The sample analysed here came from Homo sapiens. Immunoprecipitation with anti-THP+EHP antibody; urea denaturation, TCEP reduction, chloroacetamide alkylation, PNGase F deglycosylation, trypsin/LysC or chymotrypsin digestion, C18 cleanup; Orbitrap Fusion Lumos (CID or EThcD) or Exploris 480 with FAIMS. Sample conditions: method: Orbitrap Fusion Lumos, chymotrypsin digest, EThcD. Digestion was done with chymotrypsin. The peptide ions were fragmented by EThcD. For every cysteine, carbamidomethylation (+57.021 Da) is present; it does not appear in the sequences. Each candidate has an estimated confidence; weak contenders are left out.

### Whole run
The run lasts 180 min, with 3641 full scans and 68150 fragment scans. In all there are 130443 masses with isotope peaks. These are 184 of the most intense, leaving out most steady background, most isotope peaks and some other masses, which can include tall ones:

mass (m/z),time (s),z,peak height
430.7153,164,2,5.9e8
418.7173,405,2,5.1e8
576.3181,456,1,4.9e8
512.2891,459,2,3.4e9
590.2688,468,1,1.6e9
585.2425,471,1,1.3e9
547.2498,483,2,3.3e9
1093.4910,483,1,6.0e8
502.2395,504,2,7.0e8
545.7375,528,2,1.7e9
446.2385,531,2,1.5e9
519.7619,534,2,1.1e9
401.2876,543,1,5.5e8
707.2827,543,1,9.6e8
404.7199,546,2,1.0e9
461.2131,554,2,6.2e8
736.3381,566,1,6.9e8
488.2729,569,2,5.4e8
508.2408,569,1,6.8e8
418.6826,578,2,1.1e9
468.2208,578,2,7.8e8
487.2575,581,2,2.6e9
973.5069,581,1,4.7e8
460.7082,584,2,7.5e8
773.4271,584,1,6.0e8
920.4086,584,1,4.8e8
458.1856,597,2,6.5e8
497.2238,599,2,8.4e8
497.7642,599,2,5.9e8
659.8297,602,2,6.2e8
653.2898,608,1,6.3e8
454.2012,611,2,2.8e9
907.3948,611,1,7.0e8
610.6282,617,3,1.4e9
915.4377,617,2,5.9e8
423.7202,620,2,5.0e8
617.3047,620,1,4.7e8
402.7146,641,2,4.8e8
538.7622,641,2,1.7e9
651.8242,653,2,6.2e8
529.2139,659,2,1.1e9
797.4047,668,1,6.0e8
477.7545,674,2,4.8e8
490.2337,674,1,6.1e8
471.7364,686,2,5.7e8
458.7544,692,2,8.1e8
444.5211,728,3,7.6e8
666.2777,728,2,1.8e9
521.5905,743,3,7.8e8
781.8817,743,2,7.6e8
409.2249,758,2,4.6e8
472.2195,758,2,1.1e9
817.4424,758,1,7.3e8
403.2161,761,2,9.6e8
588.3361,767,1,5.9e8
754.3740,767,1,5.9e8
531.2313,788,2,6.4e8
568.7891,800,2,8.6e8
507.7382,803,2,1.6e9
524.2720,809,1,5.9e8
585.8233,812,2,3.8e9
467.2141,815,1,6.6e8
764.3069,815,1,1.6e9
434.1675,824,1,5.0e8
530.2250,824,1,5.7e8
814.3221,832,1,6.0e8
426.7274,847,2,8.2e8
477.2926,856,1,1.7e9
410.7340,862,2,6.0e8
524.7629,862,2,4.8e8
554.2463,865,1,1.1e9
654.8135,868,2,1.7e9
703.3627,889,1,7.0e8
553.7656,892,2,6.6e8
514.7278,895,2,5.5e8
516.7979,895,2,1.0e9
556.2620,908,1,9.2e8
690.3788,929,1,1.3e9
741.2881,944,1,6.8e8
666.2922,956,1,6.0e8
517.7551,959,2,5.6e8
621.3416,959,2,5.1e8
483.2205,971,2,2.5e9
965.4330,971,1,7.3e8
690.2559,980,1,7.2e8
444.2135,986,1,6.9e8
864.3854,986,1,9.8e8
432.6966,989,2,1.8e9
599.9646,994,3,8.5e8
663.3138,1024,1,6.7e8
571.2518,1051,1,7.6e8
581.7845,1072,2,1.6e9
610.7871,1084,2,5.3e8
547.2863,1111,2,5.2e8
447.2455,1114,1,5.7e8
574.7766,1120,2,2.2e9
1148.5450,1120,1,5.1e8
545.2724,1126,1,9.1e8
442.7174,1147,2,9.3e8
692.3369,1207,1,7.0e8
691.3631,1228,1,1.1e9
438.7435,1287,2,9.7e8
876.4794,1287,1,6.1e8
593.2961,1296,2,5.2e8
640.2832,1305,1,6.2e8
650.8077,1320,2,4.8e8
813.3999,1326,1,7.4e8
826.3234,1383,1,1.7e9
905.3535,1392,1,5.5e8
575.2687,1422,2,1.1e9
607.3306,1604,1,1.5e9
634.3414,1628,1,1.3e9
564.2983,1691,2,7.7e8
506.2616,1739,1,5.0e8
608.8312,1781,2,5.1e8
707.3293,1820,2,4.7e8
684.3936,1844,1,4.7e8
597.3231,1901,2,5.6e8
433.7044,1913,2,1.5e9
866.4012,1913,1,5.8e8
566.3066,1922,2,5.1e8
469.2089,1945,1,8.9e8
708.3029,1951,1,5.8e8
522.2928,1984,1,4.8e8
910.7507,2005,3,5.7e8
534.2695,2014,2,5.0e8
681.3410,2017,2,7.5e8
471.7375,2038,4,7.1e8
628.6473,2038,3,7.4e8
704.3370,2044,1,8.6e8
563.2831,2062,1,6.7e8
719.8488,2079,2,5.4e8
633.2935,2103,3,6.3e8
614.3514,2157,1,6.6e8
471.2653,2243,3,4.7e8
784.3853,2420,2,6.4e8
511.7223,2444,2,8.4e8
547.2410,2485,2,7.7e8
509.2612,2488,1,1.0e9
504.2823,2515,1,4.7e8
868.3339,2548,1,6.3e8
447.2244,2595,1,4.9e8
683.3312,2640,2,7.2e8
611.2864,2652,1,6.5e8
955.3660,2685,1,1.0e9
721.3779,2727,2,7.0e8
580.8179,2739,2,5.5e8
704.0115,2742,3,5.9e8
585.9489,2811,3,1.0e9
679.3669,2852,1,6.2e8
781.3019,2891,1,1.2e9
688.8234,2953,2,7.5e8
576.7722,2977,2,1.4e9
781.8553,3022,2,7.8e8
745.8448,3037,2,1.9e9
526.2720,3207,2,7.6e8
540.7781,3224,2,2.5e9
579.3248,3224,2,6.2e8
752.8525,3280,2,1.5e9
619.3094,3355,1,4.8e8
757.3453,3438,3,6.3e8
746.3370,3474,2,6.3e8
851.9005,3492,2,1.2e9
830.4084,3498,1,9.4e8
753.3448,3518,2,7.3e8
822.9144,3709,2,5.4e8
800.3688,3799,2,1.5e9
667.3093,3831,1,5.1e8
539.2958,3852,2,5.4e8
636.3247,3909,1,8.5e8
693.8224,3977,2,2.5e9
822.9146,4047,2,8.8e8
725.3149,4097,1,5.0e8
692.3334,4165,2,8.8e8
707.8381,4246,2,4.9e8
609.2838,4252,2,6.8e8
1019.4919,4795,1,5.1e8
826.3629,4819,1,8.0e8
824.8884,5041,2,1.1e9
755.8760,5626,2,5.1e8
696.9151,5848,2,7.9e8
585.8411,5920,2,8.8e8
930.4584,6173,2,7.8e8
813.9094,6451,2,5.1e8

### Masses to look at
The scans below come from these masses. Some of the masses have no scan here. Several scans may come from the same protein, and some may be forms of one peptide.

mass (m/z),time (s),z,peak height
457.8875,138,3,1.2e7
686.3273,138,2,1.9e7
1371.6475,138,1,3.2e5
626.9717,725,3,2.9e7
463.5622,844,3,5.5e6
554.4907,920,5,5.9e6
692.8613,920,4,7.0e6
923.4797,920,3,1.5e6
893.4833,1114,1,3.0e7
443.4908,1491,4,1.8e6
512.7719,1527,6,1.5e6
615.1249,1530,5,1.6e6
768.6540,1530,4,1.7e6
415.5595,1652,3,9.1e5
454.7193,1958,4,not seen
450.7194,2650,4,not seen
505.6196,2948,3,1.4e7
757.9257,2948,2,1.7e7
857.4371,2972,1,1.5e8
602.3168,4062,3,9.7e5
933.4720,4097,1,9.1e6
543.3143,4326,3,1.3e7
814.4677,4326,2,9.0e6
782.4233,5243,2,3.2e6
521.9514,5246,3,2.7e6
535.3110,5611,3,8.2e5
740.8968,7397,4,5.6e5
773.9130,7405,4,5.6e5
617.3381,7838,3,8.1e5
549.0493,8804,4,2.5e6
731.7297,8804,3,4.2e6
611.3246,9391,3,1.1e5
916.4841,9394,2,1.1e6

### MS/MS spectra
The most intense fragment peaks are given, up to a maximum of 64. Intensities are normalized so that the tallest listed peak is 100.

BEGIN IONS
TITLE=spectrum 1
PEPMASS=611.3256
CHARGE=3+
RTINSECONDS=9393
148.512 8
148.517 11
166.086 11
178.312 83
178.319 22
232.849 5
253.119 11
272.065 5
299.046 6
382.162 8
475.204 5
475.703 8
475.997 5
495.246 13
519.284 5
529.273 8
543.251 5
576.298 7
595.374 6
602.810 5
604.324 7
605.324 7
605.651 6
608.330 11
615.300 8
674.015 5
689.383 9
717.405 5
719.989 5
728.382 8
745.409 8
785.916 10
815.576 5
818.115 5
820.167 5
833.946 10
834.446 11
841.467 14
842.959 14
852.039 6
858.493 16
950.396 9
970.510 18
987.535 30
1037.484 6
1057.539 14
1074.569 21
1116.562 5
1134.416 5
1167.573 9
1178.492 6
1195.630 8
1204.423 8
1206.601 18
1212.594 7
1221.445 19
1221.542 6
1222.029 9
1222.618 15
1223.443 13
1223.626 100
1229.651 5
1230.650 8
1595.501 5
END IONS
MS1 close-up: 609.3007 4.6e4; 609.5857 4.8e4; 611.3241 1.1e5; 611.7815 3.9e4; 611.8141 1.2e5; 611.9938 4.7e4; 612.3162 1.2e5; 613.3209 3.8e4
Call: SVKEDLSWPGLAVGNLF
Confidence: 90%
Protein: Renin receptor (ATP6AP2, O75787)
Assigned peaks: [(166.086, "y1"), (604.324, "z6"), (717.405, "z7"), (833.946, "b16(2+)"), (576.298, "c5"), (689.383, "c6"), (1116.562, "c10"), (1229.651, "c11"), (785.916, "c15(2+)"), (605.324, "prec-18(3+)"), (605.651, "prec-17(3+)"), (834.446, "b16(2+) iso1"), (1230.650, "c11 iso1")]

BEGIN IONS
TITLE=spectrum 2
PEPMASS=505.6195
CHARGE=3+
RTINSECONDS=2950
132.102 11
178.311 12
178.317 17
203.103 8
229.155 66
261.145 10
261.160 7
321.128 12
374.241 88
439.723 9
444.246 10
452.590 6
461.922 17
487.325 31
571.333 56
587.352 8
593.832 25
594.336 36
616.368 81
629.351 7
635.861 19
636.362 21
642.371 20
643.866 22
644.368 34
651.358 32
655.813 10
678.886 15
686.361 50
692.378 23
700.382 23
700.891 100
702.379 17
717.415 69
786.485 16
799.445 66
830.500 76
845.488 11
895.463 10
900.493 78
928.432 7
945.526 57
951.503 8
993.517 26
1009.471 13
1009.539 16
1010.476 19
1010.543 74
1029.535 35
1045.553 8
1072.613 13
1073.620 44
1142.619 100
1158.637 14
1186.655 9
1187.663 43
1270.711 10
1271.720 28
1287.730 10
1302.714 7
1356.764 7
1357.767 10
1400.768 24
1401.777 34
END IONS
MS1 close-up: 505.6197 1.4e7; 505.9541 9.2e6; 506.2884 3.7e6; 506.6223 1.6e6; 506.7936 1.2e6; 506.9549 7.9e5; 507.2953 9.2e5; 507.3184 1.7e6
Call: VEKLETLDKNNVL
Confidence: 99%
Protein: Olfactomedin-4 (OLFM4, Q6UX06)
Assigned peaks: [(132.102, "y1"), (587.352, "y5"), (702.379, "y6"), (1045.553, "y9"), (1158.637, "y10"), (643.866, "y11(2+)"), (571.333, "z5"), (686.361, "z6"), (799.445, "z7"), (900.493, "z8"), (1029.535, "z9"), (1142.619, "z10"), (1270.711, "z11"), (635.861, "z11(2+)"), (700.382, "b6"), (692.378, "b12(2+)"), (374.241, "c3"), (487.325, "c4"), (616.368, "c5"), (717.415, "c6"), (830.500, "c7"), (945.526, "c8"), (1073.620, "c9"), (1187.663, "c10"), (594.336, "c10(2+)"), (651.358, "c11(2+)"), (1400.768, "c12"), (700.891, "c12(2+)"), (444.246, "z4+1"), (1271.720, "z11+1"), (1072.613, "c9-1"), (1186.655, "c10-1"), (636.362, "z11(2+) iso1"), (644.368, "y11(2+) iso1"), (1401.777, "c12 iso1")]

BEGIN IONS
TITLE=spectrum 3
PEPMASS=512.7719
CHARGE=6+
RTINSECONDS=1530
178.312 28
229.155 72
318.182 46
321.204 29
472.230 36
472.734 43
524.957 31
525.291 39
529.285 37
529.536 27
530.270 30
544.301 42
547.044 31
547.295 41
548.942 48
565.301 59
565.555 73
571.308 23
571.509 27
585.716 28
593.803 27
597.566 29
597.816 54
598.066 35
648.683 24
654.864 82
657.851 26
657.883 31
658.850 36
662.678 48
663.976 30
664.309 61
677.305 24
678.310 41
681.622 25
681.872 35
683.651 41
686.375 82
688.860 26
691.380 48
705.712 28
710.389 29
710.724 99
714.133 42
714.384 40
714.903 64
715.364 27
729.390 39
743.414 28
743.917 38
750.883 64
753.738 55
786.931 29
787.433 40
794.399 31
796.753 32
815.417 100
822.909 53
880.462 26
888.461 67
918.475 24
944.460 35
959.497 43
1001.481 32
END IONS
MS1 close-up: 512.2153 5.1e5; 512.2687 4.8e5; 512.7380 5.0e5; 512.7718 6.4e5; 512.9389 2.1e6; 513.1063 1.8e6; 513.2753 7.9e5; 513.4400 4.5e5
Call: RFHVEEEGKGKDASGNKVKAEPAKIEAF
Confidence: 99%
Protein: Phosphoglycerate kinase 1 (PGK1, P00558)
Assigned peaks: [(888.461, "z8"), (959.497, "z9"), (544.301, "z10(2+)"), (657.883, "z12(2+)"), (714.903, "z13(2+)"), (743.414, "z14(2+)"), (786.931, "z15(2+)"), (524.957, "z15(3+)"), (648.683, "z19(3+)"), (691.380, "z20(3+)"), (710.389, "z21(3+)"), (321.204, "c2"), (686.375, "c5"), (815.417, "c6"), (944.460, "c7"), (472.734, "c7(2+)"), (1001.481, "c8"), (593.803, "c10(2+)"), (657.851, "c11(2+)"), (715.364, "c12(2+)"), (750.883, "c13(2+)"), (794.399, "c14(2+)"), (822.909, "c15(2+)"), (548.942, "c15(3+)"), (662.678, "c18(3+)"), (525.291, "z15(3+) iso1"), (743.917, "z14(2+) iso1"), (787.433, "z15(2+) iso1")]

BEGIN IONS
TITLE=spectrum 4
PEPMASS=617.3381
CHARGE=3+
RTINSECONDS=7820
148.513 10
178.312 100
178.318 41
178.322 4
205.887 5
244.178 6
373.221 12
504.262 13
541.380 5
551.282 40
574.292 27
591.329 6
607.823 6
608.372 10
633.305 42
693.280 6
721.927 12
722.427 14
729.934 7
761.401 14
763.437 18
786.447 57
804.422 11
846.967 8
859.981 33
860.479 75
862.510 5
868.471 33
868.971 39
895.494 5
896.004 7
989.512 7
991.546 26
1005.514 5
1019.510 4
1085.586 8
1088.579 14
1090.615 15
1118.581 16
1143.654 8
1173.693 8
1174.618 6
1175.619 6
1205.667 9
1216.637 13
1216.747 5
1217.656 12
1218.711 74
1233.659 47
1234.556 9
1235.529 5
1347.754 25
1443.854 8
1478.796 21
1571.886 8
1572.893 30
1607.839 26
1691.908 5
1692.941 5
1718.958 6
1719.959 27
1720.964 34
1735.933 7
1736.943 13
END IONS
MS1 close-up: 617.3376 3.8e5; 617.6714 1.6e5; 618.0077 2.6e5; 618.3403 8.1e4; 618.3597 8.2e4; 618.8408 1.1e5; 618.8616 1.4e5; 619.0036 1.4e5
Call: DFELIKVEVKEMEKL
Confidence: 99%
Protein: Olfactomedin-4 (OLFM4, Q6UX06)
Assigned peaks: [(729.934, "y12(2+)"), (244.178, "z2"), (373.221, "z3"), (504.262, "z4"), (633.305, "z5"), (761.401, "z6"), (989.512, "z8"), (1088.579, "z9"), (721.927, "z12(2+)"), (1571.886, "z13"), (786.447, "z13(2+)"), (1718.958, "z14"), (859.981, "z14(2+)"), (763.437, "c6"), (862.510, "c7"), (991.546, "c8"), (1090.615, "c9"), (1218.711, "c10"), (1347.754, "c11"), (1478.796, "c12"), (1607.839, "c13"), (804.422, "c13(2+)"), (1735.933, "c14"), (868.471, "c14(2+)"), (1443.854, "z12+1"), (1572.893, "z13+1"), (1719.959, "z14+1"), (722.427, "z12(2+) iso1"), (868.971, "c14(2+) iso1"), (1720.964, "z14+1 iso1"), (1736.943, "c14 iso1")]

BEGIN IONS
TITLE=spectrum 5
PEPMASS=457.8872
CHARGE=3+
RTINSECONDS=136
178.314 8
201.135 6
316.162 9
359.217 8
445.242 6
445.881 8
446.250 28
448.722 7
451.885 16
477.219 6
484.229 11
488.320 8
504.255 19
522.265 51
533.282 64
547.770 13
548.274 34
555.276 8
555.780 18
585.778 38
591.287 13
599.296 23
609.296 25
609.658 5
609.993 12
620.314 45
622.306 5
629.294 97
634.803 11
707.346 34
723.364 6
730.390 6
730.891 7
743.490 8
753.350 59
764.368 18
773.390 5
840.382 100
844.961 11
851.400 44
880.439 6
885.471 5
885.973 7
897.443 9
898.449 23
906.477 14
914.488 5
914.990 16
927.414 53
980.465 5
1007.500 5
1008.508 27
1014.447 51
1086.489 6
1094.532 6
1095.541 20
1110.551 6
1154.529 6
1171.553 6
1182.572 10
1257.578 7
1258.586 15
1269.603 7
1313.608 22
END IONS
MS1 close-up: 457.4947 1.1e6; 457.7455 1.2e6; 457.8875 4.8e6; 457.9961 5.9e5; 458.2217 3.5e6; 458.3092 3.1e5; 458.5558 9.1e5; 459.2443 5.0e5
Call: SSSSRSGSSSSRSL
Confidence: 99%
Protein: Olfactomedin-4 (OLFM4, Q6UX06)
Assigned peaks: [(723.364, "y7"), (1110.551, "y11"), (555.780, "y11(2+)"), (599.296, "y12(2+)"), (359.217, "z3"), (446.250, "z4"), (533.282, "z5"), (620.314, "z6"), (707.346, "z7"), (764.368, "z8"), (851.400, "z9"), (1007.500, "z10"), (504.255, "z10(2+)"), (1094.532, "z11"), (547.770, "z11(2+)"), (591.287, "z12(2+)"), (634.803, "z13(2+)"), (522.265, "c5"), (609.296, "c6"), (753.350, "c8"), (840.382, "c9"), (927.414, "c10"), (1014.447, "c11"), (585.778, "c12(2+)"), (1257.578, "c13"), (629.294, "c13(2+)"), (445.242, "y4-17"), (1008.508, "z10+1"), (1095.541, "z11+1"), (1182.572, "z12+1"), (1269.603, "z13+1"), (451.885, "prec-18(3+)")]

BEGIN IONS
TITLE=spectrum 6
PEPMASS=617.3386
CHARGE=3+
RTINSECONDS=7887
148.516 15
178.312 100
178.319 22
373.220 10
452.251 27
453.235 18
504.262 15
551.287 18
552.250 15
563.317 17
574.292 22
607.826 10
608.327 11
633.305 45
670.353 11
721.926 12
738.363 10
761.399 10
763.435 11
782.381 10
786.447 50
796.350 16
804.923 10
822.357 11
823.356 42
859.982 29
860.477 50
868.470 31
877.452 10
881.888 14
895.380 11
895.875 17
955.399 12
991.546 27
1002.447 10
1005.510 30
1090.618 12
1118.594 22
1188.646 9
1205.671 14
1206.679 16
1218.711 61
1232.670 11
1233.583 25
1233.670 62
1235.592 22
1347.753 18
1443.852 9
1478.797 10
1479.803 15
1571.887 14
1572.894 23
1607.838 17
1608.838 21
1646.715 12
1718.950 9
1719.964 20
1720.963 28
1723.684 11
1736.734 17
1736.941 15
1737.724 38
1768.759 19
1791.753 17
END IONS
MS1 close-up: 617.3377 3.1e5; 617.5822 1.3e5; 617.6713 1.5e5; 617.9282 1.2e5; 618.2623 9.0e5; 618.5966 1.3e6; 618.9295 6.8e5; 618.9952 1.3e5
Same precursor as scan 4. The peaks in common include scan 4's z4, z5, z6, z12(2+), z13, z13(2+), z14 and z14(2+).
Call: DFELIKVEVKEMEKL
Confidence: 99%
Protein: Olfactomedin-4 (OLFM4, Q6UX06)
Assigned peaks: [(373.220, "z3"), (504.262, "z4"), (633.305, "z5"), (761.399, "z6"), (721.926, "z12(2+)"), (1571.887, "z13"), (786.447, "z13(2+)"), (1718.950, "z14"), (859.982, "z14(2+)"), (763.435, "c6"), (991.546, "c8"), (1090.618, "c9"), (1218.711, "c10"), (1347.753, "c11"), (1478.797, "c12"), (1607.838, "c13"), (868.470, "c14(2+)"), (1443.852, "z12+1"), (1572.894, "z13+1"), (1719.964, "z14+1"), (860.477, "z14(2+) iso1"), (1479.803, "c12 iso1"), (1608.838, "c13 iso1"), (1720.963, "z14+1 iso1")]

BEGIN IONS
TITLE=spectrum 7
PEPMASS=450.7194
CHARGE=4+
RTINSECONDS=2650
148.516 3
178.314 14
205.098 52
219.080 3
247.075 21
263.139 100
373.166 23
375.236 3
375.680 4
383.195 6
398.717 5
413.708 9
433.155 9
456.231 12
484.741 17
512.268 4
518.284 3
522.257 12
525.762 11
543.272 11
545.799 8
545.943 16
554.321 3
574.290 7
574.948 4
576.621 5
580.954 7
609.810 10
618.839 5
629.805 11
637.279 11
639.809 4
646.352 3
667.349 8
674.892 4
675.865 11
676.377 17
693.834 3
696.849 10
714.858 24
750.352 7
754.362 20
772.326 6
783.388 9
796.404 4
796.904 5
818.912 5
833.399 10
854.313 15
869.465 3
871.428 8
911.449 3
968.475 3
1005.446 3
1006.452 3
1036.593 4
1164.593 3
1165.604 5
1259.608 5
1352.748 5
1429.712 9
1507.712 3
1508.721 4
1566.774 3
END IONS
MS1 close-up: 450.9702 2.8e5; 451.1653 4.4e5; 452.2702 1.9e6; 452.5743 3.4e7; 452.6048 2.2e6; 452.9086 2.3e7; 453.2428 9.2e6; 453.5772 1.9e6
Call: MSHLGRPDGVPMPDKY
Confidence: 99%
Protein: Phosphoglycerate kinase 1 (PGK1, P00558) (or a close relative)
Assigned peaks: [(522.257, "y4"), (750.352, "y6"), (375.680, "y6(2+)"), (205.098, "z3(2+)"), (637.279, "z5"), (833.399, "z7"), (1005.446, "z9"), (629.805, "z11(2+)"), (714.858, "z13(2+)"), (783.388, "z14(2+)"), (219.080, "b2"), (525.762, "b10(2+)"), (574.290, "b11(2+)"), (383.195, "b11(3+)"), (639.809, "b12(2+)"), (373.166, "c3"), (543.272, "c5"), (398.717, "c7(2+)"), (911.449, "c8"), (456.231, "c8(2+)"), (968.475, "c9"), (484.741, "c9(2+)"), (1164.593, "c11"), (696.849, "c13(2+)"), (1507.712, "c14"), (754.362, "c14(2+)"), (545.943, "c15(3+)"), (1006.452, "z9+1"), (1259.608, "z11+1"), (1429.712, "z13+1"), (1566.774, "z14+1"), (1508.721, "c14 iso1")]

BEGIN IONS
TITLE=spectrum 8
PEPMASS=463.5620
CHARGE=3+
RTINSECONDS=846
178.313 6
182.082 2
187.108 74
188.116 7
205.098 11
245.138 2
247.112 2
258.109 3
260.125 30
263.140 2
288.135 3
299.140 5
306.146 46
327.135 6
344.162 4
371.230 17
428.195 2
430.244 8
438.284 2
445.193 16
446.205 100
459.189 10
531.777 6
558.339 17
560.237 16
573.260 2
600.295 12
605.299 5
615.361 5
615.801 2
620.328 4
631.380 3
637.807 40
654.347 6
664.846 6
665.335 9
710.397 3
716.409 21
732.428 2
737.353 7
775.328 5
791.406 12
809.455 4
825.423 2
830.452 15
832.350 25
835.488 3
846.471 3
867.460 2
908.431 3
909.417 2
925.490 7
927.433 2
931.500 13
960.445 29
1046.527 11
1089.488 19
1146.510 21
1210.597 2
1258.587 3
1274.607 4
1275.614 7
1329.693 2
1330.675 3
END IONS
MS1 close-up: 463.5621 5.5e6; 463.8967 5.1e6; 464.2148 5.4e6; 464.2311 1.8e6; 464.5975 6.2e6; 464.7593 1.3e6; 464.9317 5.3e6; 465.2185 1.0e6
Call: YYDTNTGKEGKL
Confidence: 99%
Protein: Olfactomedin-4 (OLFM4, Q6UX06)
Assigned peaks: [(631.380, "y6"), (732.428, "y7"), (846.471, "y8"), (531.777, "y10(2+)"), (430.244, "z4"), (558.339, "z5"), (615.361, "z6"), (716.409, "z7"), (830.452, "z8"), (931.500, "z9"), (1046.527, "z10"), (605.299, "z11(2+)"), (327.135, "b2"), (344.162, "c2"), (459.189, "c3"), (560.237, "c4"), (775.328, "c6"), (832.350, "c7"), (960.445, "c8"), (1089.488, "c9"), (1146.510, "c10"), (1274.607, "c11"), (637.807, "c11(2+)"), (1210.597, "z11+1"), (299.140, "a2")]

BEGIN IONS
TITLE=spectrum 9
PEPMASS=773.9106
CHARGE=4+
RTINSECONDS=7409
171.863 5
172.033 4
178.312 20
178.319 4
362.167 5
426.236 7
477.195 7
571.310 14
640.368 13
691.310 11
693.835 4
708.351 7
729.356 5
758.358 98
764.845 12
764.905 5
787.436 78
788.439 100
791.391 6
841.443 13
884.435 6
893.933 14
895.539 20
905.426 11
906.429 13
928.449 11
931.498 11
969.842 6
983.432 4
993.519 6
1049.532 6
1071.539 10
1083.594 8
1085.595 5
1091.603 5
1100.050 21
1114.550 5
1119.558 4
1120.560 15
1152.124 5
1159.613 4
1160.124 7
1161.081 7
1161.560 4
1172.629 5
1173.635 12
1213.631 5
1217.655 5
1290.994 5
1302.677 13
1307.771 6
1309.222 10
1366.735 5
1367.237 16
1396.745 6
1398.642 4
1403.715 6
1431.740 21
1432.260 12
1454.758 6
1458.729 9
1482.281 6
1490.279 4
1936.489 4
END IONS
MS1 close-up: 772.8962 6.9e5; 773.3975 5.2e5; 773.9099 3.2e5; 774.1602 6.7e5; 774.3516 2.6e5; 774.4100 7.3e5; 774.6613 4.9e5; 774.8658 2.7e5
Call: NTEDKVSHVSTGGGASLELLEGKVLPGVDAL
Confidence: 99%
Protein: Phosphoglycerate kinase 1 (PGK1, P00558)
Assigned peaks: [(571.310, "y6"), (1091.603, "y23(2+)"), (1160.124, "y24(2+)"), (895.539, "z9"), (1307.771, "z13"), (1083.594, "z23(2+)"), (1152.124, "z24(2+)"), (1309.222, "z27(2+)"), (1366.735, "z28(2+)"), (841.443, "b25(3+)"), (362.167, "c3"), (477.195, "c4"), (791.391, "c7"), (928.449, "c8"), (1114.550, "c10"), (693.835, "c14(2+)"), (729.356, "c15(2+)"), (893.933, "c18(2+)"), (1071.539, "c21(2+)"), (1100.050, "c22(2+)"), (1213.631, "c24(2+)"), (1396.745, "c28(2+)"), (931.498, "c28(3+)"), (969.842, "c29(3+)"), (1367.237, "z28(2+) iso1")]

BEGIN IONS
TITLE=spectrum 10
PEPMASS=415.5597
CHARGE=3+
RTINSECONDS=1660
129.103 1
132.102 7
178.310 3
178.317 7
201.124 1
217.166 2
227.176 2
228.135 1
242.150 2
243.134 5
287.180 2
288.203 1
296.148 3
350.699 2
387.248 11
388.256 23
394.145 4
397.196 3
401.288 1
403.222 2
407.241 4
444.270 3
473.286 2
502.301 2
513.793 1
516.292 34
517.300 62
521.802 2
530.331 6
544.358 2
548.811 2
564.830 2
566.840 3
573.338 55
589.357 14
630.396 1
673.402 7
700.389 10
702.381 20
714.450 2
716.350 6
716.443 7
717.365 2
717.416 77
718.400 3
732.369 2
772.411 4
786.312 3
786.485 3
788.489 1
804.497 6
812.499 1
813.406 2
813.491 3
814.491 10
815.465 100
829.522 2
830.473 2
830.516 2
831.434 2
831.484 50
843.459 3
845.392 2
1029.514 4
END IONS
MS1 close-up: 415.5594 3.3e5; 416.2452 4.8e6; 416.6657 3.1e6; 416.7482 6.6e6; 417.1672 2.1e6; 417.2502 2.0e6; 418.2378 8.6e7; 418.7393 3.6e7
Call: AKALESPERPF
Confidence: 80%
Alternatives: AKALESEPRPF, 5%
Protein: Phosphoglycerate kinase 1 (PGK1, P00558), if the peptide is right
Assigned peaks (top candidate): [(732.369, "y6"), (403.222, "z3"), (716.350, "z6"), (845.392, "z7"), (1029.514, "z9"), (217.166, "c2"), (288.203, "c3"), (401.288, "c4"), (530.331, "c5"), (843.459, "c8"), (548.811, "c10(2+)")]

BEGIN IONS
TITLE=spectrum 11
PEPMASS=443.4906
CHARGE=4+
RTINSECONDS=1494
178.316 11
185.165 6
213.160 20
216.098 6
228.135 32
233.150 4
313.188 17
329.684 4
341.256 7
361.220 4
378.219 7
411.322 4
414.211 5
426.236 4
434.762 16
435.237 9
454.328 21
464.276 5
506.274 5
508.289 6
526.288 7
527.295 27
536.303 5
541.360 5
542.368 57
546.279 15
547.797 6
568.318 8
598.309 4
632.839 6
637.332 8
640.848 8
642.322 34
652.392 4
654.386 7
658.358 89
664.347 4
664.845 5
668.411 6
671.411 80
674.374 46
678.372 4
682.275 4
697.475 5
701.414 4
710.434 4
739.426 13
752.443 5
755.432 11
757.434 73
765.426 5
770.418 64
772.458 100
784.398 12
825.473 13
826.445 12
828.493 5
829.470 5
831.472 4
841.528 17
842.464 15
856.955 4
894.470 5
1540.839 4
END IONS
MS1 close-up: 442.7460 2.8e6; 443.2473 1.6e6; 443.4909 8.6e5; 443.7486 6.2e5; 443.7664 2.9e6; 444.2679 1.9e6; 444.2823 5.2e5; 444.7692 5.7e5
Call: SQKFEKELSKVREY
Confidence: 99%
Protein: Olfactomedin-4 (OLFM4, Q6UX06)
Assigned peaks: [(640.848, "y10(2+)"), (842.464, "y13(2+)"), (678.372, "z5"), (568.318, "z9(2+)"), (632.839, "z10(2+)"), (770.418, "z12(2+)"), (216.098, "b2"), (361.220, "c3"), (508.289, "c4"), (637.332, "c5"), (765.426, "c6"), (894.470, "c7"), (547.797, "c9(2+)"), (739.426, "c12(2+)"), (536.303, "c13(3+)"), (1540.839, "z12+1")]

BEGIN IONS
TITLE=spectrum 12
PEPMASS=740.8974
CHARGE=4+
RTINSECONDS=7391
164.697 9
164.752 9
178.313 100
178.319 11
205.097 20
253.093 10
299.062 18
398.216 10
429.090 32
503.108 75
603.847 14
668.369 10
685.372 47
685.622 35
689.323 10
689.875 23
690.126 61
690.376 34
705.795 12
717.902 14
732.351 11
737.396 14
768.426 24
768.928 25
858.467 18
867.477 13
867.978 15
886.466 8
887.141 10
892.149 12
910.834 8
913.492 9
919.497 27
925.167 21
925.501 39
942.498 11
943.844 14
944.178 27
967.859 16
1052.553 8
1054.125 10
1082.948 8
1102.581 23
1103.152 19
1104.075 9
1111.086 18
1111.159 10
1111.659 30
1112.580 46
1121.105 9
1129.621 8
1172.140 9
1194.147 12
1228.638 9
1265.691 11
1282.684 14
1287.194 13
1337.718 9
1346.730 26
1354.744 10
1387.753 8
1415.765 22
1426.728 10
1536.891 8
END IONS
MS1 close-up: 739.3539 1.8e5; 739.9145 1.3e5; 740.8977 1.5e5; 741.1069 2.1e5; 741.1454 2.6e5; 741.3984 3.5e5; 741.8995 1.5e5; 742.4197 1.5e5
Call: DHKIPEDILKEVTTPKEVPAESVTVW
Confidence: 99%
Protein: Golgi-resident adenosine 3',5'-bisphosphate 3'-phosphatase (BPNT2, Q9NX62)
Assigned peaks: [(205.097, "y1"), (886.466, "y16(2+)"), (1354.744, "y24(2+)"), (1228.638, "z11"), (1426.728, "z13"), (942.498, "z17(2+)"), (1282.684, "z23(2+)"), (1346.730, "z24(2+)"), (943.844, "z25(3+)"), (253.093, "b2"), (1121.105, "b20(2+)"), (919.497, "b25(3+)"), (398.216, "c3"), (737.396, "c6"), (603.847, "c10(2+)"), (668.369, "c11(2+)"), (717.902, "c12(2+)"), (768.426, "c13(2+)"), (867.477, "c15(2+)"), (1129.621, "c20(2+)"), (1194.147, "c21(2+)"), (1287.194, "c23(2+)"), (858.467, "c23(3+)"), (1337.718, "c24(2+)"), (892.149, "c24(3+)"), (925.167, "c25(3+)"), (768.928, "c13(2+) iso1"), (867.978, "c15(2+) iso1"), (925.501, "c25(3+) iso1"), (944.178, "z25(3+) iso1")]

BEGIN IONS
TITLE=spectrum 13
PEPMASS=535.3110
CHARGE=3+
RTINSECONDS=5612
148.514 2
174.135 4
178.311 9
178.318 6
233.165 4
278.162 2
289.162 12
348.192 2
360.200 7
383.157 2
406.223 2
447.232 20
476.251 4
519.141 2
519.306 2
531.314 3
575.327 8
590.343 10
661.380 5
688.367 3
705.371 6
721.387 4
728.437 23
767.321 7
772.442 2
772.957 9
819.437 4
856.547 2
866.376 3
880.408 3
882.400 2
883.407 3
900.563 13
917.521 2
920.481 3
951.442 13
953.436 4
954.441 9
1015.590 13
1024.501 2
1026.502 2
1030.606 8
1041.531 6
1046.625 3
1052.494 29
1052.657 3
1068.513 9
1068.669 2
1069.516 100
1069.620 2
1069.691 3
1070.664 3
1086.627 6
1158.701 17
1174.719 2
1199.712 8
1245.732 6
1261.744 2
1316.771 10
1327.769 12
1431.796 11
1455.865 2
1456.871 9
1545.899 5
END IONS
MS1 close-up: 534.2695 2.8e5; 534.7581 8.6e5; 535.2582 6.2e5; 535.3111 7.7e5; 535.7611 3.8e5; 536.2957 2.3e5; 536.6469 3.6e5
Call: RDASKILVDALQKF
Confidence: 99%
Protein: Renin receptor (ATP6AP2, O75787)
Assigned peaks: [(721.387, "y6"), (1046.625, "y9"), (1174.719, "y10"), (1261.744, "y11"), (278.162, "z2"), (406.223, "z3"), (519.306, "z4"), (590.343, "z5"), (705.371, "z6"), (917.521, "z8"), (1030.606, "z9"), (1158.701, "z10"), (1245.732, "z11"), (1316.771, "z12"), (1431.796, "z13"), (174.135, "c1"), (289.162, "c2"), (360.200, "c3"), (447.232, "c4"), (575.327, "c5"), (900.563, "c8"), (1015.590, "c9"), (1086.627, "c10"), (1199.712, "c11"), (1327.769, "c12"), (1455.865, "c13"), (728.437, "c13(2+)")]

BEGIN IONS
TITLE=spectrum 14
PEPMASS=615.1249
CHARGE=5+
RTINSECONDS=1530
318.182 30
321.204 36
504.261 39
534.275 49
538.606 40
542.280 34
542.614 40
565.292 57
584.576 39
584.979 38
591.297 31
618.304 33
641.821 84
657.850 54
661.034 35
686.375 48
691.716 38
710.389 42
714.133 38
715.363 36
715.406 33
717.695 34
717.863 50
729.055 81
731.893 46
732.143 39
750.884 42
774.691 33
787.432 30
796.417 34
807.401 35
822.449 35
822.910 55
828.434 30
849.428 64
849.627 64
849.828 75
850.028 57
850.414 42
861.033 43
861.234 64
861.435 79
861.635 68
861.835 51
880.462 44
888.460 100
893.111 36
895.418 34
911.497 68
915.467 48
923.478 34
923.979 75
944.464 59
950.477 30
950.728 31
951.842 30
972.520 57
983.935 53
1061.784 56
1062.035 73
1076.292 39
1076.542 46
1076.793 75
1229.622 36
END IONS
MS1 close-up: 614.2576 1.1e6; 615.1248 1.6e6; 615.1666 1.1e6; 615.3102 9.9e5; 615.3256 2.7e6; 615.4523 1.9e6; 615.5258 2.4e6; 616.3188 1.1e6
Same neutral mass as scan 3, in a different charge state and at about the same time. The peaks in common include scan 3's c5, c7, c11(2+), c12(2+), c13(2+), c15(2+), z8 and z21(3+).
Call: RFHVEEEGKGKDASGNKVKAEPAKIEAF
Confidence: 90%
Protein: Phosphoglycerate kinase 1 (PGK1, P00558)
Assigned peaks: [(923.478, "y26(3+)"), (888.460, "z8"), (822.449, "z16(2+)"), (972.520, "z19(2+)"), (710.389, "z21(3+)"), (796.417, "z23(3+)"), (321.204, "c2"), (686.375, "c5"), (944.464, "c7"), (565.292, "c9(2+)"), (657.850, "c11(2+)"), (715.363, "c12(2+)"), (750.884, "c13(2+)"), (822.910, "c15(2+)"), (729.055, "c20(3+)")]

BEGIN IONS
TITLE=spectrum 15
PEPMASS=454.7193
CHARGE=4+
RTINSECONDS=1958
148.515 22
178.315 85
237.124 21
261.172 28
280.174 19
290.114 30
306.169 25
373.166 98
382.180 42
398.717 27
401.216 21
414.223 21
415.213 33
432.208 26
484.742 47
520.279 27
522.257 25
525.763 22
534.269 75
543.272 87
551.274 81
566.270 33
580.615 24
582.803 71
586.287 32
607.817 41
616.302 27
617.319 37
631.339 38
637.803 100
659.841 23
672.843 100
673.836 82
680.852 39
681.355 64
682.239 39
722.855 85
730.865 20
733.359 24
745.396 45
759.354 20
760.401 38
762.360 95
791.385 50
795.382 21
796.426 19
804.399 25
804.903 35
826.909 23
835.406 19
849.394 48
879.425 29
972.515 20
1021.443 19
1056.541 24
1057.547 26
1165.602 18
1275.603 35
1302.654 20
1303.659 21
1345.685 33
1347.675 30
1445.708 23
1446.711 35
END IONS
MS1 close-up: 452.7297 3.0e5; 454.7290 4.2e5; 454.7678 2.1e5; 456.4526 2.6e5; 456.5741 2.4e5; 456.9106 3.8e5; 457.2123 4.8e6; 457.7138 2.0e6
Against scan 7, the neutral mass is about 16.00 Da heavier. Shared peaks include that scan's b10(2+), c3, c5, c7(2+), c9(2+) and y4. Moved by the same mass, divided by the ion's charge: scan 7's c14(2+) to 762.360, c15(3+) to 551.274, z7 to 849.394, z9 to 1021.443, z11(2+) to 637.803.
Call: MSHLGRPDGVPM(+15.99)PDKY
Confidence: 99%
Protein: Phosphoglycerate kinase 1 (PGK1, P00558) (or a close relative)
Assigned peaks: [(522.257, "y4"), (730.865, "y13(2+)"), (849.394, "z7"), (1021.443, "z9"), (637.803, "z11(2+)"), (722.855, "z13(2+)"), (791.385, "z14(2+)"), (525.763, "b10(2+)"), (432.208, "b12(3+)"), (373.166, "c3"), (543.272, "c5"), (796.426, "c7"), (398.717, "c7(2+)"), (484.742, "c9(2+)"), (582.803, "c11(2+)"), (762.360, "c14(2+)"), (551.274, "c15(3+)"), (1275.603, "z11+1"), (1445.708, "z13+1"), (1446.711, "z13+1 iso1")]

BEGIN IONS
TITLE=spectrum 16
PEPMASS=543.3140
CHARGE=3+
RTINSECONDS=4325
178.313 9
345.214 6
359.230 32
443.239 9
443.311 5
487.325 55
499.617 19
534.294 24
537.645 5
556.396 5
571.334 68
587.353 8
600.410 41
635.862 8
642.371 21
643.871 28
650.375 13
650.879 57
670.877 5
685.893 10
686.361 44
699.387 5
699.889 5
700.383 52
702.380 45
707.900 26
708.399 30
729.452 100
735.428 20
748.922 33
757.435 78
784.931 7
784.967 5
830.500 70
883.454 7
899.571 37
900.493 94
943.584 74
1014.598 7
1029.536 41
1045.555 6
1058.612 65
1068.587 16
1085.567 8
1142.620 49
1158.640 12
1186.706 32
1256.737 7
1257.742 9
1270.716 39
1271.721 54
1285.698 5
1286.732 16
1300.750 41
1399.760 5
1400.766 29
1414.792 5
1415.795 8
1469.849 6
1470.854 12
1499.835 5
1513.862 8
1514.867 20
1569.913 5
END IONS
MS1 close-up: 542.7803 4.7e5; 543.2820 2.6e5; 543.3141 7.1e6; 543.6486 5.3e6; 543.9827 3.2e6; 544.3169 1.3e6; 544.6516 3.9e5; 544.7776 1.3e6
Relative to scan 2, the neutral mass is about 113.08 Da heavier. Recurring here: that scan's y11(2+), z5, z6, z8, z9, z10, z11 and z11(2+). Moved by the same mass, divided by the ion's charge: scan 2's b12(2+) to 748.922 (b13(2+) here), c3 to 487.325 (c4 here), c4 to 600.410 (c5 here), c5 to 729.452 (c6 here), c6 to 830.500 (c7 here).
Call: LVEKLETLDKNNVL
Confidence: 99%
Protein: Olfactomedin-4 (OLFM4, Q6UX06)
Assigned peaks: [(345.214, "y3"), (587.353, "y5"), (702.380, "y6"), (1045.555, "y9"), (1158.640, "y10"), (1286.732, "y11"), (643.871, "y11(2+)"), (708.399, "y12(2+)"), (443.239, "z4"), (571.334, "z5"), (686.361, "z6"), (900.493, "z8"), (1029.536, "z9"), (1142.620, "z10"), (1270.716, "z11"), (635.862, "z11(2+)"), (1399.760, "z12"), (700.383, "z12(2+)"), (642.371, "b11(2+)"), (699.387, "b12(2+)"), (748.922, "b13(2+)"), (359.230, "c3"), (487.325, "c4"), (600.410, "c5"), (729.452, "c6"), (830.500, "c7"), (943.584, "c8"), (1058.612, "c9"), (1186.706, "c10"), (1300.750, "c11"), (650.879, "c11(2+)"), (1414.792, "c12"), (707.900, "c12(2+)"), (1513.862, "c13"), (757.435, "c13(2+)"), (1271.721, "z11+1"), (1400.766, "z12+1"), (1499.835, "z13+1"), (537.645, "prec-17(3+)"), (699.889, "b12(2+) iso1"), (1415.795, "c12 iso1")]

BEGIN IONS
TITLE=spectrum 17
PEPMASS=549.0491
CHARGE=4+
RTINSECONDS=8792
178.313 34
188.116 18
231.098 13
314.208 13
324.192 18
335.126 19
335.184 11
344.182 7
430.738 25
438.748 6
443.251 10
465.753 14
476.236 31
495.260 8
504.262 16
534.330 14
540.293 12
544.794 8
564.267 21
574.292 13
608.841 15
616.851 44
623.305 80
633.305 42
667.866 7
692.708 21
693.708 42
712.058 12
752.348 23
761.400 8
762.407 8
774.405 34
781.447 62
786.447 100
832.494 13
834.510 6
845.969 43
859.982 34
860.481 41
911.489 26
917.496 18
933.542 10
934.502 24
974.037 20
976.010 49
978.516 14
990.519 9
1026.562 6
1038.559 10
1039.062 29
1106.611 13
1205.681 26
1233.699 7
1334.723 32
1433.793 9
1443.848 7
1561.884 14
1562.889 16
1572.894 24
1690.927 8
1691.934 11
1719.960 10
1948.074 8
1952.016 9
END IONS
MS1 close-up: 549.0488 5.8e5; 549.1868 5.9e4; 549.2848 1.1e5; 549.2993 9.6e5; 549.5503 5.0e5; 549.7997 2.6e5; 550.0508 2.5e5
Compared with scan 6, this peptide measures about 343.17 Da heavier. Recurring here: that scan's z4, z5, z6, z13(2+) and z14(2+). Shifted by that mass: that scan's c6 to 1106.611 (c9 here), c8 to 1334.723 (c11 here), c9 to 1433.793 (c12 here), c10 to 1561.884 (c13 here), c11 to 1690.927 (c14 here).
Call: TELDFELIKVEVKEMEKL
Confidence: 99%
Protein: Olfactomedin-4 (OLFM4, Q6UX06)
Assigned peaks: [(438.748, "y7(2+)"), (616.851, "y10(2+)"), (504.262, "z4"), (633.305, "z5"), (761.400, "z6"), (430.738, "z7(2+)"), (495.260, "z8(2+)"), (544.794, "z9(2+)"), (608.841, "z10(2+)"), (786.447, "z13(2+)"), (859.982, "z14(2+)"), (917.496, "z15(2+)"), (974.037, "z16(2+)"), (1038.559, "z17(2+)"), (692.708, "z17(3+)"), (231.098, "b2"), (344.182, "b3"), (476.236, "c4"), (623.305, "c5"), (752.348, "c6"), (978.516, "c8"), (1106.611, "c9"), (1205.681, "c10"), (1334.723, "c11"), (667.866, "c11(2+)"), (1433.793, "c12"), (1561.884, "c13"), (781.447, "c13(2+)"), (1690.927, "c14"), (845.969, "c14(2+)"), (911.489, "c15(2+)"), (976.010, "c16(2+)"), (693.708, "c17(3+)"), (762.407, "z6+1"), (990.519, "z8+1"), (1443.848, "z12+1"), (1572.894, "z13+1"), (1719.960, "z14+1"), (1948.074, "z16+1"), (860.481, "z14(2+) iso1"), (1562.889, "c13 iso1"), (1691.934, "c14 iso1")]

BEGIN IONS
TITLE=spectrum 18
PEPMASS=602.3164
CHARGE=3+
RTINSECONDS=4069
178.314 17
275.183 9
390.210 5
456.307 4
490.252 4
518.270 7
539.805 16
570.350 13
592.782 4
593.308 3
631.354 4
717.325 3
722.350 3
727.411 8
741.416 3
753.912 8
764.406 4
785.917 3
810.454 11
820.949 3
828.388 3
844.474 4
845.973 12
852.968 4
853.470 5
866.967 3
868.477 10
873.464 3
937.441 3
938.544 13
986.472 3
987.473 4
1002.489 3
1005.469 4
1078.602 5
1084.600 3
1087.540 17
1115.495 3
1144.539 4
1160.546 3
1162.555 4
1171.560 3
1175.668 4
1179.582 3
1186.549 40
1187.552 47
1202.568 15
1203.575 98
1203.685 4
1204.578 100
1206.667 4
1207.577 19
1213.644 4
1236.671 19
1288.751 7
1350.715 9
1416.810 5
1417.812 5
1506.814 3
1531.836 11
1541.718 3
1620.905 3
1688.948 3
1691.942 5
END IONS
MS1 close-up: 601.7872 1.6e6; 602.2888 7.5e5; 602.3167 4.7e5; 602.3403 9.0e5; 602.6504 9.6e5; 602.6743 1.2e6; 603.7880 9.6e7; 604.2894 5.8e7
Call: ALLDVPDKSQEKADLY
Confidence: 90%
Protein: Golgi-resident adenosine 3',5'-bisphosphate 3'-phosphatase (BPNT2, Q9NX62)
Assigned peaks: [(593.308, "z5"), (722.350, "z6"), (937.441, "z8"), (741.416, "c7"), (1084.600, "c10"), (1213.644, "c11"), (764.406, "c14(2+)"), (820.949, "c15(2+)"), (1179.582, "b11-17")]

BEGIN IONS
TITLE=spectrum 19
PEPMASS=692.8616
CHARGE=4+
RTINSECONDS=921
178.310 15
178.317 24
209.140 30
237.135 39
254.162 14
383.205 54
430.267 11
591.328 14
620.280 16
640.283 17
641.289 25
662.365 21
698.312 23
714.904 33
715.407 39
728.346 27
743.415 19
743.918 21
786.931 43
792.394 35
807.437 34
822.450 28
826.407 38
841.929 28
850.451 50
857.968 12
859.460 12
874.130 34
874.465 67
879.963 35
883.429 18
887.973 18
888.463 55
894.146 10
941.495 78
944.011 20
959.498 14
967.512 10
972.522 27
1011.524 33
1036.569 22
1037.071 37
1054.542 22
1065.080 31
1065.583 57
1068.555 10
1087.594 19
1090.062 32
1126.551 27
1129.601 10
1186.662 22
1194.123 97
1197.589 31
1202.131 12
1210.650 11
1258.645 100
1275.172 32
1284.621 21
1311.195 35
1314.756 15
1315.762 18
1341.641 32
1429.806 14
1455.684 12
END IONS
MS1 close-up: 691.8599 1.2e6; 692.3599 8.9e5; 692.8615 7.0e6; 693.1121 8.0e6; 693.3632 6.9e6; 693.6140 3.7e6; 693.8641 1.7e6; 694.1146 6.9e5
Compared with scan 3, this peptide measures about 303.17 Da lighter. Shared peaks include scan 3's z8, z9, z13(2+), z14(2+) and z15(2+). Shifted by that mass: that scan's c5 to 383.205 (c3 here), c7 to 641.289 (c5 here), c8 to 698.312 (c6 here).
Call: HVEEEGKGKDASGNKVKAEPAKIEAF
Confidence: 99%
Protein: Phosphoglycerate kinase 1 (PGK1, P00558)
Assigned peaks: [(887.973, "y17(2+)"), (591.328, "z5"), (662.365, "z6"), (888.463, "z8"), (959.498, "z9"), (1087.594, "z10"), (1186.662, "z11"), (1314.756, "z12"), (714.904, "z13(2+)"), (743.415, "z14(2+)"), (786.931, "z15(2+)"), (822.450, "z16(2+)"), (879.963, "z17(2+)"), (944.011, "z18(2+)"), (972.522, "z19(2+)"), (1036.569, "z20(2+)"), (1065.080, "z21(2+)"), (1129.601, "z22(2+)"), (1194.123, "z23(2+)"), (1258.645, "z24(2+)"), (237.135, "b2"), (1202.131, "b23(2+)"), (254.162, "c2"), (383.205, "c3"), (641.289, "c5"), (698.312, "c6"), (826.407, "c7"), (883.429, "c8"), (1011.524, "c9"), (1126.551, "c10"), (1197.589, "c11"), (1284.621, "c12"), (1341.641, "c13"), (1455.684, "c14"), (728.346, "c14(2+)"), (792.394, "c15(2+)"), (841.929, "c16(2+)"), (941.495, "c18(2+)"), (1054.542, "c20(2+)"), (1090.062, "c21(2+)"), (1210.650, "c23(2+)"), (807.437, "c23(3+)"), (1275.172, "c24(2+)"), (850.451, "c24(3+)"), (874.130, "c25(3+)"), (1315.762, "z12+1"), (1429.806, "z13+1"), (640.283, "c5-1"), (209.140, "a2"), (715.407, "z13(2+) iso1"), (743.918, "z14(2+) iso1"), (874.465, "c25(3+) iso1"), (1037.071, "z20(2+) iso1"), (1065.583, "z21(2+) iso1")]

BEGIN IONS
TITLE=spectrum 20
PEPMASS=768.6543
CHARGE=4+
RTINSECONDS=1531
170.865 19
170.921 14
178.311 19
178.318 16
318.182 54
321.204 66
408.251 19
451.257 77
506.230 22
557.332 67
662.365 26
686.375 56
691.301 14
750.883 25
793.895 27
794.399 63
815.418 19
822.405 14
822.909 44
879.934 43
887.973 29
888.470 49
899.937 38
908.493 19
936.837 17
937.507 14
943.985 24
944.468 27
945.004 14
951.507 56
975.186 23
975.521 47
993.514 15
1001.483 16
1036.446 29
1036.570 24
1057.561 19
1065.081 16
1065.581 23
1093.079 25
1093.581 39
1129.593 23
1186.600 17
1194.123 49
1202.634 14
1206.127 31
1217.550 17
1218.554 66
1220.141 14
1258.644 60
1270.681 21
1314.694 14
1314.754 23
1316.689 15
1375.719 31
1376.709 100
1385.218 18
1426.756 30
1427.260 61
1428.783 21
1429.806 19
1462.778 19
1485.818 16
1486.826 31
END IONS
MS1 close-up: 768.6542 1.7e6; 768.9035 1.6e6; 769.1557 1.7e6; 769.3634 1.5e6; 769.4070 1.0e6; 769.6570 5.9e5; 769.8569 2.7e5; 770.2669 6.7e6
The same neutral mass as scan 14, in a different charge state and at about the same time. The peaks in common include that scan's c2, c5, c7, c13(2+) and c15(2+).
Call: RFHVEEEGKGKDASGNKVKAEPAKIEAF
Confidence: 99%
Protein: Phosphoglycerate kinase 1 (PGK1, P00558)
Assigned peaks: [(975.521, "y9"), (887.973, "y17(2+)"), (662.365, "z6"), (1314.754, "z12"), (1485.818, "z14"), (1036.570, "z20(2+)"), (1065.081, "z21(2+)"), (1194.123, "z23(2+)"), (1258.644, "z24(2+)"), (1376.709, "z26(2+)"), (321.204, "c2"), (557.332, "c4"), (686.375, "c5"), (815.418, "c6"), (944.468, "c7"), (1001.483, "c8"), (1186.600, "c10"), (1314.694, "c11"), (750.883, "c13(2+)"), (794.399, "c14(2+)"), (822.909, "c15(2+)"), (879.934, "c16(2+)"), (943.985, "c17(2+)"), (993.514, "c18(2+)"), (1057.561, "c19(2+)"), (1093.079, "c20(2+)"), (1206.127, "c22(2+)"), (908.493, "c25(3+)"), (1426.756, "c26(2+)"), (951.507, "c26(3+)"), (975.186, "c27(3+)"), (1375.719, "y26-18(2+)"), (1429.806, "z13+1"), (1486.826, "z14+1"), (888.470, "y17(2+) iso1"), (1065.581, "z21(2+) iso1"), (1093.581, "c20(2+) iso1"), (1427.260, "c26(2+) iso1")]

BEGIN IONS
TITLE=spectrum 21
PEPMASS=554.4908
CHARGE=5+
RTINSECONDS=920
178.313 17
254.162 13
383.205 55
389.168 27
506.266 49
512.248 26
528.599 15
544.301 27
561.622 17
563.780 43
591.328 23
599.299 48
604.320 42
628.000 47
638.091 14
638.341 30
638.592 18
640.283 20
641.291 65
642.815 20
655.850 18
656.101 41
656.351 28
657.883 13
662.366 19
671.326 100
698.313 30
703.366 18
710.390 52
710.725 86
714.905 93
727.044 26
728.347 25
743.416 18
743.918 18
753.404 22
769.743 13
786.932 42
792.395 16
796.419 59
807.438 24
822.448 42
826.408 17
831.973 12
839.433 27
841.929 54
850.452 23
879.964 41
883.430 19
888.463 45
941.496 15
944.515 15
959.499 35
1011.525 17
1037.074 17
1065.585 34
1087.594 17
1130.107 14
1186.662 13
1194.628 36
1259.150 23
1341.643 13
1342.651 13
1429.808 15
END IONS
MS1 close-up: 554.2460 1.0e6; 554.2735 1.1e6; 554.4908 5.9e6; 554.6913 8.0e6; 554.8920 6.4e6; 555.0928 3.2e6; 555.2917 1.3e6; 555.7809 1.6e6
Same neutral mass as scan 19, in a different charge state and at about the same time. Recurring here: scan 19's z9, z10, z11, z13(2+), z14(2+), z15(2+), z16(2+) and z17(2+).
Call: HVEEEGKGKDASGNKVKAEPAKIEAF
Confidence: 99%
Protein: Phosphoglycerate kinase 1 (PGK1, P00558)
Assigned peaks: [(591.328, "z5"), (662.366, "z6"), (888.463, "z8"), (959.499, "z9"), (1087.594, "z10"), (544.301, "z10(2+)"), (1186.662, "z11"), (657.883, "z12(2+)"), (714.905, "z13(2+)"), (743.416, "z14(2+)"), (786.932, "z15(2+)"), (822.448, "z16(2+)"), (879.964, "z17(2+)"), (710.390, "z21(3+)"), (753.404, "z22(3+)"), (796.419, "z23(3+)"), (839.433, "z24(3+)"), (254.162, "c2"), (383.205, "c3"), (512.248, "c4"), (641.291, "c5"), (698.313, "c6"), (826.408, "c7"), (883.430, "c8"), (1011.525, "c9"), (506.266, "c9(2+)"), (563.780, "c10(2+)"), (599.299, "c11(2+)"), (642.815, "c12(2+)"), (1341.643, "c13"), (671.326, "c13(2+)"), (728.347, "c14(2+)"), (792.395, "c15(2+)"), (528.599, "c15(3+)"), (841.929, "c16(2+)"), (561.622, "c16(3+)"), (604.320, "c17(3+)"), (941.496, "c18(2+)"), (628.000, "c18(3+)"), (703.366, "c20(3+)"), (727.044, "c21(3+)"), (769.743, "c22(3+)"), (807.438, "c23(3+)"), (850.452, "c24(3+)"), (1429.808, "z13+1"), (640.283, "c5-1"), (710.725, "z21(3+) iso1"), (743.918, "z14(2+) iso1"), (1342.651, "c13 iso1")]

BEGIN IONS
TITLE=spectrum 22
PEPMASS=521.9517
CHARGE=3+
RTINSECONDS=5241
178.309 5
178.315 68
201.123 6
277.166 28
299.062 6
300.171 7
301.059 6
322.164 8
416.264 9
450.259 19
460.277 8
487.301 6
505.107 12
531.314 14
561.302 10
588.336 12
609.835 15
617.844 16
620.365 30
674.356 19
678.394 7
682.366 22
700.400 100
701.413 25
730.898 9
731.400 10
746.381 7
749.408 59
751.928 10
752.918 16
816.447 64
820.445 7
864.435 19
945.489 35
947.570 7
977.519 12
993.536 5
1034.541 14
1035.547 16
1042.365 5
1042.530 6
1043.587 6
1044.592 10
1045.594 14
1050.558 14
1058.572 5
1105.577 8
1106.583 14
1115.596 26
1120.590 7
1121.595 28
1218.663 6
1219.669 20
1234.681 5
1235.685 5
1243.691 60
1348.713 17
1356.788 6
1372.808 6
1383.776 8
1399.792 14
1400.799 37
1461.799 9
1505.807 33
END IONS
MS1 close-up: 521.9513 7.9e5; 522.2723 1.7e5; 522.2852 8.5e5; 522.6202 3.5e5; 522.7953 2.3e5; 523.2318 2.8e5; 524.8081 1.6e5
Call: SLELAGLDEIGKRY
Confidence: 99%
Protein: Renin receptor (ATP6AP2, O75787)
Assigned peaks: [(993.536, "y8"), (1050.558, "y9"), (1121.595, "y10"), (561.302, "y10(2+)"), (1234.681, "y11"), (617.844, "y11(2+)"), (682.366, "y12(2+)"), (322.164, "z2"), (450.259, "z3"), (620.365, "z5"), (749.408, "z6"), (864.435, "z7"), (977.519, "z8"), (1034.541, "z9"), (1105.577, "z10"), (1218.663, "z11"), (609.835, "z11(2+)"), (674.356, "z12(2+)"), (730.898, "z13(2+)"), (201.123, "b2"), (460.277, "c4"), (531.314, "c5"), (588.336, "c6"), (701.413, "c7"), (816.447, "c8"), (945.489, "c9"), (1058.572, "c10"), (1115.596, "c11"), (1243.691, "c12"), (1399.792, "c13"), (700.400, "c13(2+)"), (1035.547, "z9+1"), (1106.583, "z10+1"), (1219.669, "z11+1"), (1348.713, "z12+1"), (1461.799, "z13+1"), (731.400, "z13(2+) iso1"), (1235.685, "y11 iso1")]

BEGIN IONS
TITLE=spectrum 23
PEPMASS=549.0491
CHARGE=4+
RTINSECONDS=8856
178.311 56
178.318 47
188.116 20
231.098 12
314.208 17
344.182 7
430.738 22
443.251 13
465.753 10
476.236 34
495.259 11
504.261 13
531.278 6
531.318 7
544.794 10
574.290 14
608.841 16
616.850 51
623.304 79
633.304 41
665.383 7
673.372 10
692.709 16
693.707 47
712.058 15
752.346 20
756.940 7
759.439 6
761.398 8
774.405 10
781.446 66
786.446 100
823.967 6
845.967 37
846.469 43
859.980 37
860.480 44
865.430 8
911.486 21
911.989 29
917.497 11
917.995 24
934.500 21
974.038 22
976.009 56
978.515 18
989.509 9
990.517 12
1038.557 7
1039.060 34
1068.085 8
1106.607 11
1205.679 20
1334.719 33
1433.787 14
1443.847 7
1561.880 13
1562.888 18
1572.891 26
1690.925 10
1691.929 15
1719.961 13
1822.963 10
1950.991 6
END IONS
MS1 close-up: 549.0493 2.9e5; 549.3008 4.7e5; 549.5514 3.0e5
The same precursor as scan 17. Shared peaks include that scan's z9(2+), z10(2+), z13(2+), z14(2+), z15(2+), z16(2+), z17(2+) and z17(3+).
Call: TELDFELIKVEVKEMEKL
Confidence: 99%
Protein: Olfactomedin-4 (OLFM4, Q6UX06)
Assigned peaks: [(616.850, "y10(2+)"), (504.261, "z4"), (633.304, "z5"), (761.398, "z6"), (430.738, "z7(2+)"), (989.509, "z8"), (495.259, "z8(2+)"), (544.794, "z9(2+)"), (608.841, "z10(2+)"), (665.383, "z11(2+)"), (786.446, "z13(2+)"), (859.980, "z14(2+)"), (917.497, "z15(2+)"), (974.038, "z16(2+)"), (1038.557, "z17(2+)"), (692.709, "z17(3+)"), (231.098, "b2"), (344.182, "b3"), (476.236, "c4"), (623.304, "c5"), (752.346, "c6"), (865.430, "c7"), (978.515, "c8"), (1106.607, "c9"), (1205.679, "c10"), (1334.719, "c11"), (1433.787, "c12"), (1561.880, "c13"), (781.446, "c13(2+)"), (1690.925, "c14"), (845.967, "c14(2+)"), (911.486, "c15(2+)"), (976.009, "c16(2+)"), (693.707, "c17(3+)"), (990.517, "z8+1"), (1443.847, "z12+1"), (1572.891, "z13+1"), (1719.961, "z14+1"), (846.469, "c14(2+) iso1"), (860.480, "z14(2+) iso1"), (911.989, "c15(2+) iso1"), (917.995, "z15(2+) iso1"), (1562.888, "c13 iso1"), (1691.929, "c14 iso1")]

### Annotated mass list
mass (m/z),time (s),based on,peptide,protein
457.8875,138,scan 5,SSSSRSGSSSSRSL,OLFM4
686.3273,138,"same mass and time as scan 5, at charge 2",SSSSRSGSSSSRSL,OLFM4
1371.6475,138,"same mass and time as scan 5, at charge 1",SSSSRSGSSSSRSL,OLFM4
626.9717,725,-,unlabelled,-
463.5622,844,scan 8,YYDTNTGKEGKL,OLFM4
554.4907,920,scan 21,HVEEEGKGKDASGNKVKAEPAKIEAF,PGK1
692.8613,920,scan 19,HVEEEGKGKDASGNKVKAEPAKIEAF,PGK1
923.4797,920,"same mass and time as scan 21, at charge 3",HVEEEGKGKDASGNKVKAEPAKIEAF,PGK1
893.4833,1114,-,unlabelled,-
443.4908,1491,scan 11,SQKFEKELSKVREY,OLFM4
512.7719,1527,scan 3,RFHVEEEGKGKDASGNKVKAEPAKIEAF,PGK1
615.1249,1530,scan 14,RFHVEEEGKGKDASGNKVKAEPAKIEAF,PGK1
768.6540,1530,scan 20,RFHVEEEGKGKDASGNKVKAEPAKIEAF,PGK1
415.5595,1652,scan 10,AKALESPERPF (uncertain),"PGK1, if the peptide is right"
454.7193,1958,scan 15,MSHLGRPDGVPM(+15.99)PDKY,PGK1 (or a close relative)
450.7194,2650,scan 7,MSHLGRPDGVPMPDKY,PGK1 (or a close relative)
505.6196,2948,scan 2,VEKLETLDKNNVL,OLFM4
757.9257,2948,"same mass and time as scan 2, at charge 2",VEKLETLDKNNVL,OLFM4
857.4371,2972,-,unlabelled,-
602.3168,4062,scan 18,ALLDVPDKSQEKADLY,BPNT2
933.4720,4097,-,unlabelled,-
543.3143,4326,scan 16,LVEKLETLDKNNVL,OLFM4
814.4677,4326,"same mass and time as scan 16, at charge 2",LVEKLETLDKNNVL,OLFM4
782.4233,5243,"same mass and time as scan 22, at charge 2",SLELAGLDEIGKRY,ATP6AP2
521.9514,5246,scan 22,SLELAGLDEIGKRY,ATP6AP2
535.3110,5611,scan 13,RDASKILVDALQKF,ATP6AP2
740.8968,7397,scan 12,DHKIPEDILKEVTTPKEVPAESVTVW,BPNT2
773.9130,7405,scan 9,NTEDKVSHVSTGGGASLELLEGKVLPGVDAL,PGK1
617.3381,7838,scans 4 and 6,DFELIKVEVKEMEKL,OLFM4
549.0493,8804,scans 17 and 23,TELDFELIKVEVKEMEKL,OLFM4
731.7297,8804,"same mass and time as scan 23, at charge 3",TELDFELIKVEVKEMEKL,OLFM4
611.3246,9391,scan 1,SVKEDLSWPGLAVGNLF,ATP6AP2
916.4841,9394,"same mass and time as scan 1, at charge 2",SVKEDLSWPGLAVGNLF,ATP6AP2

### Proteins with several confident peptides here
- Scans 1, 13 and 22: 3 peptides of Renin receptor (ATP6AP2, O75787). These scans cover residues 53-69, 213-226 and 234-247 of its 350 residues.
- Scans 2, 4, 5, 6, 8, 11, 16, 17 and 23: 7 peptides of Olfactomedin-4 (OLFM4, Q6UX06). These scans cover residues 47-60, 110-123, 152-169, 197-210 and 456-467 of its 510 residues.
- Scans 3, 7, 9, 14, 15, 19, 20 and 21: 4 peptides of Phosphoglycerate kinase 1 (PGK1, P00558). These scans cover residues 61-76, 123-150 and 384-414 of its 417 residues. 1 of the peptides could also come from a close relative. Scan 10 may belong here too.
- Scans 12 and 18: 2 peptides of Golgi-resident adenosine 3',5'-bisphosphate 3'-phosphatase (BPNT2, Q9NX62). These scans cover residues 147-172 and 275-290 of its 359 residues.